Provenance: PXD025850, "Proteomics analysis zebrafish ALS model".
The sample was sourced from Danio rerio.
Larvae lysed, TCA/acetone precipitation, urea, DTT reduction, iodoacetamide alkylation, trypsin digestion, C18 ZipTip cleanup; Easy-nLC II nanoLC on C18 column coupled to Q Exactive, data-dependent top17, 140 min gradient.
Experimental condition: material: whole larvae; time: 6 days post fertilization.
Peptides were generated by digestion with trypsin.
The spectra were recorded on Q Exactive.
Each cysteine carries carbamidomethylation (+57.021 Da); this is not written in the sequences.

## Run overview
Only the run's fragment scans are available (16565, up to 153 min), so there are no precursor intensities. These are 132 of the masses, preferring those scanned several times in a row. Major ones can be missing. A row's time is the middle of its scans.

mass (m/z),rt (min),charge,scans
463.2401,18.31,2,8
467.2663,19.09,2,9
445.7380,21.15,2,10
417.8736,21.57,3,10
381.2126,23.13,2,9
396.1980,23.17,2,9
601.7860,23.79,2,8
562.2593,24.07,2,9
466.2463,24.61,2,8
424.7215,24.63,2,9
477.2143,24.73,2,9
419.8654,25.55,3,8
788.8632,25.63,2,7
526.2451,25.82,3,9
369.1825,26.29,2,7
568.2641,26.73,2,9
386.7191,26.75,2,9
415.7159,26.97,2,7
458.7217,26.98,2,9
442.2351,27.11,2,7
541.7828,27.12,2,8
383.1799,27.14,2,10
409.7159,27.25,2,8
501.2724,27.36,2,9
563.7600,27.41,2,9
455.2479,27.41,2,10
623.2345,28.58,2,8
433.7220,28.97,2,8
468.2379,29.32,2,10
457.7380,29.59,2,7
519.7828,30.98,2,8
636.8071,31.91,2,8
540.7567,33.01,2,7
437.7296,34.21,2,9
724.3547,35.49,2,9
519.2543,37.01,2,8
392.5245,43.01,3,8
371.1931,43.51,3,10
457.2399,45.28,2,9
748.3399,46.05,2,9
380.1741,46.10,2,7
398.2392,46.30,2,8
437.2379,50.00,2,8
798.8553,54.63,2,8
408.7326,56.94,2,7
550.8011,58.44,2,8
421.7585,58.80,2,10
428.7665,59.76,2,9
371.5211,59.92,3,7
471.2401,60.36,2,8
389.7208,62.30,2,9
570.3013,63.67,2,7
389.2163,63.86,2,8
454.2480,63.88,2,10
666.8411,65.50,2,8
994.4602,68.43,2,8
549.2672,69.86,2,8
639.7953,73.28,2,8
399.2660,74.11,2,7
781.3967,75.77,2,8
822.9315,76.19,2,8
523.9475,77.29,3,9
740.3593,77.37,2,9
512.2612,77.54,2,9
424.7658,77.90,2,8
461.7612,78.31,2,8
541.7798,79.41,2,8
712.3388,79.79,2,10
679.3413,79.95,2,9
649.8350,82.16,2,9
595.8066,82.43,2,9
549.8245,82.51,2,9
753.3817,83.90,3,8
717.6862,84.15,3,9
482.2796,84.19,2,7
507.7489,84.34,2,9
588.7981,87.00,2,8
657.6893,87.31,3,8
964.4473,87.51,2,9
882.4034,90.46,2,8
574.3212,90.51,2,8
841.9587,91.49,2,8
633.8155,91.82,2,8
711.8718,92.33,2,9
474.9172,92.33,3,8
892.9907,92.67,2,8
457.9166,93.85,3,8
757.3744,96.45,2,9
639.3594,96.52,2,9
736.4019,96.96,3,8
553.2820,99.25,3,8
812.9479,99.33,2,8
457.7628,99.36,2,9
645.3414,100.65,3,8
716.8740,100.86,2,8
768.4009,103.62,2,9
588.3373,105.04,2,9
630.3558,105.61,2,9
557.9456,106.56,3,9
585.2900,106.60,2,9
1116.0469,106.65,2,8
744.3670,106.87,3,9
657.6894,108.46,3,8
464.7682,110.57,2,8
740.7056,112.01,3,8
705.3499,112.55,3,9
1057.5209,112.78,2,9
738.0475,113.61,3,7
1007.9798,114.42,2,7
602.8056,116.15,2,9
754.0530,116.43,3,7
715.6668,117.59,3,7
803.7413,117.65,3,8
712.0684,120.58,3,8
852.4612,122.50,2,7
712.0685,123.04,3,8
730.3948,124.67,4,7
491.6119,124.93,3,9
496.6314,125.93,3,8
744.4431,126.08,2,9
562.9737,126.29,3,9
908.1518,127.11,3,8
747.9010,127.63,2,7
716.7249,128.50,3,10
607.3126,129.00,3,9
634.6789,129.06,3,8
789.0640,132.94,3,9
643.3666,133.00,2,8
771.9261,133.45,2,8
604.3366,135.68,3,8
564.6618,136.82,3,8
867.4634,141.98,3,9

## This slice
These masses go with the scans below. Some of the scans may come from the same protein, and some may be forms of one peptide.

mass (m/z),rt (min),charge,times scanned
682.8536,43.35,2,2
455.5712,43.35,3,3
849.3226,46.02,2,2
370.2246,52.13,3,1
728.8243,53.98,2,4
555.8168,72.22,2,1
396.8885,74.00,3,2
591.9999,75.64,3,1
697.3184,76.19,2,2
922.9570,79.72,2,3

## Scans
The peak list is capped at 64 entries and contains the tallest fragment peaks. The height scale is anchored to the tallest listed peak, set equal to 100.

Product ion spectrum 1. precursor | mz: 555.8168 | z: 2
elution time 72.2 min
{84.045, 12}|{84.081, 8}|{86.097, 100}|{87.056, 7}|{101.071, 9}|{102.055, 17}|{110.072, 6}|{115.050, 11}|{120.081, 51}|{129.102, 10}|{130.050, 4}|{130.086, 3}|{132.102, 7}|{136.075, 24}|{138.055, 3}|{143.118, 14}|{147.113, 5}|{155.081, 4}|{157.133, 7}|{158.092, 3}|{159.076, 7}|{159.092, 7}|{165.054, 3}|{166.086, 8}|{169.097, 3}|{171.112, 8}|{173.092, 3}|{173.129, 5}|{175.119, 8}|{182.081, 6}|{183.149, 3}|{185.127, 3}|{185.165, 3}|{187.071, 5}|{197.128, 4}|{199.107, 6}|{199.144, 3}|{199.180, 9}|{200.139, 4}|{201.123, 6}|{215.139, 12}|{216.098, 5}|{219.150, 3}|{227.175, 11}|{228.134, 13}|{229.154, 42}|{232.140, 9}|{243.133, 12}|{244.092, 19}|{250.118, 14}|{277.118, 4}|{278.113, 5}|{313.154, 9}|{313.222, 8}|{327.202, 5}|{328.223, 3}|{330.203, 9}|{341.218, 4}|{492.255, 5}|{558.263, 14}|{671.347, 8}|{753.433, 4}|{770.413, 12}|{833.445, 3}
What each peak is: 175.119 -> y1+ +R | 232.140 -> y2+ +G | 558.263 -> y5+ +PND | 671.347 -> y6+ +L | 770.413 -> y7+ +V | 171.112 -> b2+ +LG | 228.134 -> b3+ +G | 341.218 -> b4+ +I | 158.092 -> y1-NH3+ | 143.118 -> a2+ | 200.139 -> a3+ | 313.222 -> a4+ | 327.202 -> internal GGIV | 86.097 -> Imm-L/I | 87.056 -> Imm-N
Putative IDs:
* LGGIVLPNDGR | 0.99
From: Integrin beta (itgb1a, A0A8M6YW86)

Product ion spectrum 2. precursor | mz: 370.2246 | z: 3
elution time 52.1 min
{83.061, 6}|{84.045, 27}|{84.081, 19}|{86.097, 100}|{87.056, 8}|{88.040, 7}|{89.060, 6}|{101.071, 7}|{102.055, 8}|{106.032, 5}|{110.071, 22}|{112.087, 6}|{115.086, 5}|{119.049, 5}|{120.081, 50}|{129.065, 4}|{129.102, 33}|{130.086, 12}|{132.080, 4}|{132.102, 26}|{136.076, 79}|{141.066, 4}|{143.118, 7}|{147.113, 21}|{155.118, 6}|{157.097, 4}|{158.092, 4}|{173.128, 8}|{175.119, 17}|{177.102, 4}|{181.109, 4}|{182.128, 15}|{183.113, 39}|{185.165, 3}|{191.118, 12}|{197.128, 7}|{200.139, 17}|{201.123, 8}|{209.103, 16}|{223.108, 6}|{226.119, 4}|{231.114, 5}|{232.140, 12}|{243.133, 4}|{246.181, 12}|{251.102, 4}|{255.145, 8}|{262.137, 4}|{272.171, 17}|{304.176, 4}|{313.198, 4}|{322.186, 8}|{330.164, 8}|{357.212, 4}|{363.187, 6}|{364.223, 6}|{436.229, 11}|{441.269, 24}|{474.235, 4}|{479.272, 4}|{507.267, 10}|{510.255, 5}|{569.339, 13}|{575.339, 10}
What each peak is: 175.119 -> y1+ +R | 272.171 -> y2+ +P | 569.339 -> y5+ +PSI | 441.269 -> y8++ +GVR | 158.092 -> y1-NH3+ | 255.145 -> y2-NH3+ | 101.071 -> a1+ | 200.139 -> a2+ | 364.223 -> parent-H2O+++ | 313.198 -> internal GVR | 84.045 -> Imm-Q-NH3 | 86.097 -> Imm-L/I | 112.087 -> Imm-R-NH3
Putative IDs:
* QVGVRPSIPR | 0.90
From: Flavin-containing monooxygenase (si:dkey-239i20.2, Q5TZD3)

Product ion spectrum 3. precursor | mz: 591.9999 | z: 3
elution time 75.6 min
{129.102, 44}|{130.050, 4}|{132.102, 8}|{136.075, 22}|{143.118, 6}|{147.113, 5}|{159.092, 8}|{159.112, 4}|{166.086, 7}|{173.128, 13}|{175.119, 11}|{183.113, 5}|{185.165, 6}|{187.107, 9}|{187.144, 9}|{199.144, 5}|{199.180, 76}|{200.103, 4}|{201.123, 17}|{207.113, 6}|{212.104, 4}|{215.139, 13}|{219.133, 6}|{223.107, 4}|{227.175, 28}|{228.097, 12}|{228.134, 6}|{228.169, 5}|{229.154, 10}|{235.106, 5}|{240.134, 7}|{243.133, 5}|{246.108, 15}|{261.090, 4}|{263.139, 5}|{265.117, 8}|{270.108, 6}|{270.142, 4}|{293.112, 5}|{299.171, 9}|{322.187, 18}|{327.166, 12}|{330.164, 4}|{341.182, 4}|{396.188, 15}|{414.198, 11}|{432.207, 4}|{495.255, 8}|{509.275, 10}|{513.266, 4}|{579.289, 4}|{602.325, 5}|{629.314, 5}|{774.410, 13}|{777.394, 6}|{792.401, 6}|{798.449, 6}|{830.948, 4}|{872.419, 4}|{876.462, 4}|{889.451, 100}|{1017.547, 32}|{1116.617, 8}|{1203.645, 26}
What each peak is: 175.119 -> y1+ +R | 322.187 -> y2+ +F | 579.289 -> y4+ +QE | 792.401 -> y6+ +NV | 889.451 -> y7+ +P | 1017.547 -> y8+ +K | 509.275 -> y8++ | 1116.617 -> y9+ +V | 1203.645 -> y10+ +S | 602.325 -> y10++ | 774.410 -> y14++ | 830.948 -> y15++ +L | 227.175 -> b2+ +IL | 872.419 -> y7-NH3+ | 199.180 -> a2+ | 159.112 -> internal VS-CO | 173.128 -> internal LS-CO | 183.113 -> internal LS-H2O | 187.107 -> internal VS | 201.123 -> internal LS | 212.104 -> internal PN | 228.097 -> internal SGT-H2O | 228.134 -> internal VQ | 228.169 -> internal VK | 246.108 -> internal SGT
Putative IDs:
* ILSGTVSVKPNVQEFR | 0.99
From: Flavin-containing monooxygenase (si:dkey-239i20.2, Q5TZD3)

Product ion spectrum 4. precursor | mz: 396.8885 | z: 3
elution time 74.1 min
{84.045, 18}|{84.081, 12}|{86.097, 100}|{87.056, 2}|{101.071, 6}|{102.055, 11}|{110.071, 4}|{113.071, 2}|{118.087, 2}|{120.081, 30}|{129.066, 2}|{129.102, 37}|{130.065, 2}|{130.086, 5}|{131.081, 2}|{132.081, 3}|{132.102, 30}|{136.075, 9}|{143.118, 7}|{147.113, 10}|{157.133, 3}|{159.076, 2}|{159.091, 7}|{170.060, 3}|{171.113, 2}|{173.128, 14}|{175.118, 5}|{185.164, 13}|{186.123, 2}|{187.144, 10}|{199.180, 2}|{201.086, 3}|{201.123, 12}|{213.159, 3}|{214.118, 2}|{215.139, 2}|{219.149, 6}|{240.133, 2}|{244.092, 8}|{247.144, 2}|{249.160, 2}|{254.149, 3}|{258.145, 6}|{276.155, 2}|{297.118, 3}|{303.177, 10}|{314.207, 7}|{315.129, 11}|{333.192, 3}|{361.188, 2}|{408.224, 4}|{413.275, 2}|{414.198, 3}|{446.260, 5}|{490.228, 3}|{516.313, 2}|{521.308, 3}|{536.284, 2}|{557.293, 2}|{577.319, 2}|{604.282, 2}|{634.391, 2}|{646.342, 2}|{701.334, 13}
What each peak is: 175.118 -> y1+ +R | 303.177 -> y2+ +Q | 604.282 -> y4+ +WD | 701.334 -> y5+ +P | 213.159 -> b2+ +LV | 185.164 -> a2+ | 84.045 -> Imm-Q-NH3 | 84.081 -> Imm-K-NH3 | 86.097 -> Imm-L/I | 101.071 -> Imm-Q | 120.081 -> Imm-F | 159.091 -> Imm-W
Putative IDs:
* LVFKPWDQR | 0.70
* something else | 0.30
From: PITH domain-containing protein 1 (pithd1, Q6NYX8), if the peptide is right

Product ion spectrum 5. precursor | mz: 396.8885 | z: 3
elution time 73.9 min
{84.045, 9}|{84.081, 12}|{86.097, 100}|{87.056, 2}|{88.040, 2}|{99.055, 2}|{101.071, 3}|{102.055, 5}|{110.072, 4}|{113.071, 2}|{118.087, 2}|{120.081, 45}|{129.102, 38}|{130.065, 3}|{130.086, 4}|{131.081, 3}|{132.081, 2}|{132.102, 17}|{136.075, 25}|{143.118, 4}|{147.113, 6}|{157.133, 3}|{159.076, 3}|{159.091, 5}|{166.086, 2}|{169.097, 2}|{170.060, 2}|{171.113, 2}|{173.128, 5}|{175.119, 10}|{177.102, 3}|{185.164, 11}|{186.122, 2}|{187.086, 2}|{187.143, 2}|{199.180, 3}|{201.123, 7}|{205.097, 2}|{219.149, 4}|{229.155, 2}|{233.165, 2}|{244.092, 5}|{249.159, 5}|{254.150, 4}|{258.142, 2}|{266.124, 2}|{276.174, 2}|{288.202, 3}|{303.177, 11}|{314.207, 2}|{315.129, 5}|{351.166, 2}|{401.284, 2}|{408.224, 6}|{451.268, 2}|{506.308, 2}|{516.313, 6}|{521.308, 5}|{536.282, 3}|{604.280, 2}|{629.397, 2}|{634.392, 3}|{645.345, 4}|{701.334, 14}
What each peak is: 175.119 -> y1+ +R | 303.177 -> y2+ +Q | 604.280 -> y4+ +WD | 701.334 -> y5+ +P | 185.164 -> a2+ | 244.092 -> internal DQ | 84.045 -> Imm-Q-NH3 | 84.081 -> Imm-K-NH3 | 86.097 -> Imm-L/I | 88.040 -> Imm-D | 101.071 -> Imm-Q | 120.081 -> Imm-F | 159.091 -> Imm-W
Putative IDs:
* LVFKPWDQR | 0.85
* something else | 0.15
From: PITH domain-containing protein 1 (pithd1, Q6NYX8)

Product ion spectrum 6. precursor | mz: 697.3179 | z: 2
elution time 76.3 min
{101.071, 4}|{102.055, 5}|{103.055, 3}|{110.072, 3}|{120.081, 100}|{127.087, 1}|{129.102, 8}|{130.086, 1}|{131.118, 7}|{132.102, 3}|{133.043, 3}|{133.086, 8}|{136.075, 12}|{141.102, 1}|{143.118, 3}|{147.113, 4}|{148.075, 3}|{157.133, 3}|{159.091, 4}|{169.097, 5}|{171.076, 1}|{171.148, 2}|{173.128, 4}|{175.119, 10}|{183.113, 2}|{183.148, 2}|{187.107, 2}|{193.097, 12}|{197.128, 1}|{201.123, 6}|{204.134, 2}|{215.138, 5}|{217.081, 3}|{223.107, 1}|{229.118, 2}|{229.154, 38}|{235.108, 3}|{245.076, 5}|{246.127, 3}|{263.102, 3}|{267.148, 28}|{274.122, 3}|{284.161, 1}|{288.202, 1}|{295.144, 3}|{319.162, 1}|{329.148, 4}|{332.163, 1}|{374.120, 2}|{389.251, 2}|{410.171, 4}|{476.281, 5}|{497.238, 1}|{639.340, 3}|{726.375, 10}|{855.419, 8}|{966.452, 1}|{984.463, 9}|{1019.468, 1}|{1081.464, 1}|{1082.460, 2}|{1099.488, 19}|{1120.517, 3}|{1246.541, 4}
What each peak is: 175.119 -> y1+ +R | 288.202 -> y2+ +L | 389.251 -> y3+ +T | 476.281 -> y4+ +S | 639.340 -> y5+ +Y | 726.375 -> y6+ +S | 855.419 -> y7+ +E | 984.463 -> y8+ +E | 1099.488 -> y9+ +D | 295.144 -> b2+ +FF | 410.171 -> b3+ +D | 966.452 -> y8-H2O+ | 1082.460 -> y9-NH3+ | 267.148 -> a2+ | 197.128 -> internal TL-H2O | 215.138 -> internal TL | 217.081 -> internal ES | 235.108 -> internal FD-CO | 245.076 -> internal DE | 263.102 -> internal FD | 374.120 -> internal DEE | 102.055 -> Imm-E | 120.081 -> Imm-F | 136.075 -> Imm-Y
Putative IDs:
* FFDEESYSTLR | 0.99
From: Translocon-associated protein subunit delta (ssr4, Q6IQ57)

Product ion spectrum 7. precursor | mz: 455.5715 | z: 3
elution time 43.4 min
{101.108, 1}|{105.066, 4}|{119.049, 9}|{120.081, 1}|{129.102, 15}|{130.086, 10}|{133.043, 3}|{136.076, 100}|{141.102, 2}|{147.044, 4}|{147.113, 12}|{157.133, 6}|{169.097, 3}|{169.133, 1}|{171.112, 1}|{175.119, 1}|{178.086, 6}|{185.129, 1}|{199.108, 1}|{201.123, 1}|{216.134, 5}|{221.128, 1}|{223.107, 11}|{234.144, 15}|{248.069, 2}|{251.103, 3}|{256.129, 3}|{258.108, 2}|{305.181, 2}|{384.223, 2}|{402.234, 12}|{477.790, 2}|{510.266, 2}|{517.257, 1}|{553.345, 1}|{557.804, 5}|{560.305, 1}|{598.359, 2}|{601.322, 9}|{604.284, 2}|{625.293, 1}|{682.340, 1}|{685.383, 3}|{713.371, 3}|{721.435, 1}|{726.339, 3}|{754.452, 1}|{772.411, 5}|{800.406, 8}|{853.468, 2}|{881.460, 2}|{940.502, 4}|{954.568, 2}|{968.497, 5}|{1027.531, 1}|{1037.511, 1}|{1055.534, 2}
What each peak is: 147.113 -> y1+ +K | 234.144 -> y2+ +S | 305.181 -> y3+ +A | 402.234 -> y4+ +P | 598.359 -> y6+ +PV | 754.452 -> y7+ +R | 954.568 -> y9+ +TV | 477.790 -> y9++ | 557.804 -> y10++ +C | 601.322 -> y11++ +S | 251.103 -> b2+ +YS | 129.102 -> y1-H2O+ | 130.086 -> y1-NH3+ | 216.134 -> y2-H2O+ | 384.223 -> y4-H2O+ | 223.107 -> a2+ | 141.102 -> internal PA-CO | 169.097 -> internal PA | 201.123 -> internal TV | 248.069 -> internal SC | 256.129 -> internal PAS | 517.257 -> internal CTVR | 101.108 -> Imm-K | 133.043 -> Imm-C(cam) | 136.076 -> Imm-Y
Putative IDs:
* YSCTVRPVPASK | 0.99
From: Fetuin B (fetub, E7FE90)

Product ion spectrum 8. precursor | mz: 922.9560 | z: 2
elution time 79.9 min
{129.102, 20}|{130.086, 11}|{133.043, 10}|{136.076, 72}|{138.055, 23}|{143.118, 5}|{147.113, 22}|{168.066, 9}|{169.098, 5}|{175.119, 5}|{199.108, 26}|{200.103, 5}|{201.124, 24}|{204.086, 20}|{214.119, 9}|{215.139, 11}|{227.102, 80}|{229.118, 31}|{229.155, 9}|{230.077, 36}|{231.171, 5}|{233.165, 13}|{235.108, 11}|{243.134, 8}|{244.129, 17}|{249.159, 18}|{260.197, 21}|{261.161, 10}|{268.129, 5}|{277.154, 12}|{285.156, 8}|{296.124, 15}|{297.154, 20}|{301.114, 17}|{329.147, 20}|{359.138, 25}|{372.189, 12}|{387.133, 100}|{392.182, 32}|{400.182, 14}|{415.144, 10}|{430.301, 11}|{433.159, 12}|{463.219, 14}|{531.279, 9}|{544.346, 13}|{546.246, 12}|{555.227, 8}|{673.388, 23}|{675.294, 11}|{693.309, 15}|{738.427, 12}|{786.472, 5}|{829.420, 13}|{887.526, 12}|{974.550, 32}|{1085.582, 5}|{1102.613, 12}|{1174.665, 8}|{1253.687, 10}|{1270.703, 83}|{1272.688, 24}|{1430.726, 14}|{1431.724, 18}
What each peak is: 147.113 -> y1+ +K | 260.197 -> y2+ +L | 430.301 -> y4+ +GL | 544.346 -> y5+ +N | 673.388 -> y6+ +E | 786.472 -> y7+ +I | 887.526 -> y8+ +T | 974.550 -> y9+ +S | 1102.613 -> y10+ +Q | 1270.703 -> y12+ +PA | 1430.726 -> y13+ +C | 129.102 -> y1-H2O+ | 130.086 -> y1-NH3+ | 1085.582 -> y10-NH3+ | 1253.687 -> y12-NH3+ | 268.129 -> b3-H2O+ | 285.156 -> internal NGL | 297.154 -> internal PAQ | 301.114 -> internal ENG | 387.133 -> internal PEC | 555.227 -> internal PECPA | 133.043 -> Imm-C(cam) | 1431.724 -> y13+ iso1
Putative IDs:
* TSPECPAQSTIENGLLK | 0.99
From: Fetuin B (fetub, E7FE90)

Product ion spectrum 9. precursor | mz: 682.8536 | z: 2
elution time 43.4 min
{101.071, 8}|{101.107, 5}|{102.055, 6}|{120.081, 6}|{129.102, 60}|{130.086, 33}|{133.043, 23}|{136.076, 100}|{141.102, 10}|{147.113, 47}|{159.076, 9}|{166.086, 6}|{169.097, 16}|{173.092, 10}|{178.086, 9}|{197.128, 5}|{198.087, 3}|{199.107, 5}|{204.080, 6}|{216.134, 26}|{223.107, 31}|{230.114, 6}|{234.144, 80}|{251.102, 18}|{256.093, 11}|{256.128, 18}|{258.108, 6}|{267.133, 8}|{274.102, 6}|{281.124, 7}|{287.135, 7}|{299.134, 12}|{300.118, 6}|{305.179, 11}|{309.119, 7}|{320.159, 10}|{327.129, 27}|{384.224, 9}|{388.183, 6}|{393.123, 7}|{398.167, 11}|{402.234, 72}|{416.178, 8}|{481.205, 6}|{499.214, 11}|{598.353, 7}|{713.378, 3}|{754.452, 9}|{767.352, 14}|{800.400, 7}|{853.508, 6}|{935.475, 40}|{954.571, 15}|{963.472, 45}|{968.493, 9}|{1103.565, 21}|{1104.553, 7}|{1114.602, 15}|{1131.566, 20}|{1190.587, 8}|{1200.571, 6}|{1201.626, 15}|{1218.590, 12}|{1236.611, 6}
The same neutral mass as scan 7, at another charge and at about the same time. Recurring here: that scan's b2+, y1+, y2+, y3+, y4+, y6+, y7+ and y9+.
What each peak is: 147.113 -> y1+ +K | 234.144 -> y2+ +S | 305.179 -> y3+ +A | 402.234 -> y4+ +P | 598.353 -> y6+ +PV | 754.452 -> y7+ +R | 954.571 -> y9+ +TV | 1114.602 -> y10+ +C | 1201.626 -> y11+ +S | 251.102 -> b2+ +YS | 767.352 -> b6+ | 963.472 -> b8+ +PV | 1131.566 -> b10+ +PA | 1218.590 -> b11+ +S | 129.102 -> y1-H2O+ | 130.086 -> y1-NH3+ | 216.134 -> y2-H2O+ | 384.224 -> y4-H2O+ | 393.123 -> b3-H2O+ | 1200.571 -> b11-H2O+ | 223.107 -> a2+ | 935.475 -> a8+ | 1103.565 -> a10+ | 141.102 -> internal PA-CO | 159.076 -> internal AS | 169.097 -> internal PA | 197.128 -> internal PV | 256.128 -> internal PAS | 101.107 -> Imm-K | 133.043 -> Imm-C(cam) | 136.076 -> Imm-Y
Putative IDs:
* YSCTVRPVPASK | 0.99
From: Fetuin B (fetub, E7FE90)

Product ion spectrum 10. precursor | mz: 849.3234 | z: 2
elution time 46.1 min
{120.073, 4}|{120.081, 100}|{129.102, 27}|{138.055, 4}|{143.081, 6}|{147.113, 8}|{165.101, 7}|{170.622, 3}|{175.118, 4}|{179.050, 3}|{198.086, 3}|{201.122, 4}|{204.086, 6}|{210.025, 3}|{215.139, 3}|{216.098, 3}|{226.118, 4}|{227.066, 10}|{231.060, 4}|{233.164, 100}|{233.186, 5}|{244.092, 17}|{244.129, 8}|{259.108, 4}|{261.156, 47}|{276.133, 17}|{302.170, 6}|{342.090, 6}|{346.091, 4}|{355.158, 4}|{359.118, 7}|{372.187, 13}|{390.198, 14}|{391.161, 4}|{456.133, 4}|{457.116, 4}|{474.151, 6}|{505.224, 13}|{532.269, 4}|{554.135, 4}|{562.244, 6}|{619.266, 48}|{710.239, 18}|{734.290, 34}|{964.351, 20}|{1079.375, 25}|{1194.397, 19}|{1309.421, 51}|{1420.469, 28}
What each peak is: 147.113 -> y1+ +K | 390.198 -> y3+ +EN | 505.224 -> y4+ +D | 562.244 -> y5+ +G | 1194.397 -> y11+ | 1309.421 -> y12+ +D | 261.156 -> b2+ +LF | 619.266 -> b5+ +QDD | 734.290 -> b6+ +D | 964.351 -> b8+ +DD | 1079.375 -> b9+ +D | 129.102 -> y1-H2O+ | 244.129 -> y2-NH3+ | 710.239 -> y13-H2O++ | 372.187 -> b3-NH3+ | 1420.469 -> b13-NH3+ | 233.164 -> a2+ | 216.098 -> internal QD-CO | 231.060 -> internal DD | 244.092 -> internal QD | 276.133 -> internal FQ | 359.118 -> internal QDD | 391.161 -> internal FQD | 120.081 -> Imm-F
Putative IDs:
* LFQDDDDDDGGDENK | 0.99
From: Transporter (slc6a5, Q5W8I5)

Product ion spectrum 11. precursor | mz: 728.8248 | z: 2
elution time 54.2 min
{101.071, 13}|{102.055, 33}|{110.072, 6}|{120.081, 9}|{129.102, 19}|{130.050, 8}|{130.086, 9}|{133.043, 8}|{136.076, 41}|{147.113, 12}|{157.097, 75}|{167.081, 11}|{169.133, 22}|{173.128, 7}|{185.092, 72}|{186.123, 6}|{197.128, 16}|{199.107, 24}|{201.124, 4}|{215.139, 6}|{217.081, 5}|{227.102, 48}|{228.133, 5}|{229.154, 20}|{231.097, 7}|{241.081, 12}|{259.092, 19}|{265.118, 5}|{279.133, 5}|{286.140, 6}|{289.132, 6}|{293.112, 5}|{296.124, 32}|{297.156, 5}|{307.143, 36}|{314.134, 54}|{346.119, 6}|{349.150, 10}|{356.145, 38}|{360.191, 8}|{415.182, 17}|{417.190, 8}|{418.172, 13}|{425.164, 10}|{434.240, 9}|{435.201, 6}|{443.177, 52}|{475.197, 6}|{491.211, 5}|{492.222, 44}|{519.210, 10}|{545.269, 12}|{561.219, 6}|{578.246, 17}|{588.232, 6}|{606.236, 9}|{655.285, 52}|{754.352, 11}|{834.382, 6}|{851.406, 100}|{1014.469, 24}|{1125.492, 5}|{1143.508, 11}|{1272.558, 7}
What each peak is: 147.113 -> y1+ +K | 307.143 -> y2+ +C | 435.201 -> y3+ +Q | 492.222 -> y4+ +G | 655.285 -> y5+ +Y | 754.352 -> y6+ +V | 851.406 -> y7+ +P | 1014.469 -> y8+ +Y | 1143.508 -> y9+ +E | 1272.558 -> y10+ +E | 185.092 -> b2+ +SP | 314.134 -> b3+ +E | 443.177 -> b4+ +E | 606.236 -> b5+ +Y | 129.102 -> y1-H2O+ | 130.086 -> y1-NH3+ | 289.132 -> y2-H2O+ | 417.190 -> y3-H2O+ | 418.172 -> y3-NH3+ | 475.197 -> y4-NH3+ | 834.382 -> y7-NH3+ | 1125.492 -> y9-H2O+ | 167.081 -> b2-H2O+ | 296.124 -> b3-H2O+ | 425.164 -> b4-H2O+ | 588.232 -> b5-H2O+ | 157.097 -> a2+ | 286.140 -> a3+ | 415.182 -> a4+ | 578.246 -> a5+ | 169.133 -> internal PV-CO | 197.128 -> internal PV | 199.107 -> internal PE-CO | 227.102 -> internal PE | 231.097 -> internal EE-CO | 241.081 -> internal EE-H2O | 259.092 -> internal EE | 265.118 -> internal EY-CO | 293.112 -> internal EY | 346.119 -> internal GQC | 349.150 -> internal YGQ | 356.145 -> internal PEE | 360.191 -> internal YPV | 519.210 -> internal PEEY | 545.269 -> internal PVYGQ | 101.071 -> Imm-Q | 102.055 -> Imm-E | 133.043 -> Imm-C(cam) | 136.076 -> Imm-Y
Putative IDs:
* SPEEYPVYGQCK | 0.99
From: Fetuin B (fetub, E7FE90)

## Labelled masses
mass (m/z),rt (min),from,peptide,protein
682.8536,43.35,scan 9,YSCTVRPVPASK,fetub
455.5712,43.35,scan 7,YSCTVRPVPASK,fetub
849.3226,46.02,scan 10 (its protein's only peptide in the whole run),LFQDDDDDDGGDENK,slc6a5 (rests on one peptide)
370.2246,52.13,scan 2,QVGVRPSIPR,si:dkey-239i20.2
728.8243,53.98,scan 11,SPEEYPVYGQCK,fetub
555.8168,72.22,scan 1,LGGIVLPNDGR,itgb1a
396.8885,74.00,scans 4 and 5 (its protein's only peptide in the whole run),LVFKPWDQR,pithd1 (rests on one peptide)
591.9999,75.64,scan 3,ILSGTVSVKPNVQEFR,si:dkey-239i20.2
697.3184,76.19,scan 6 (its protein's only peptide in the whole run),FFDEESYSTLR,ssr4 (rests on one peptide)
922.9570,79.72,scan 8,TSPECPAQSTIENGLLK,fetub

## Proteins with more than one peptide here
- Scans 2 and 3: 2 peptides of Flavin-containing monooxygenase (si:dkey-239i20.2, Q5TZD3). These scans cover residues 293-308 and 443-452 of its 562 residues.
- Scans 7, 8, 9 and 11: 3 peptides of Fetuin B (fetub, E7FE90). These scans cover residues 102-113, 130-141 and 470-486 of its 499 residues.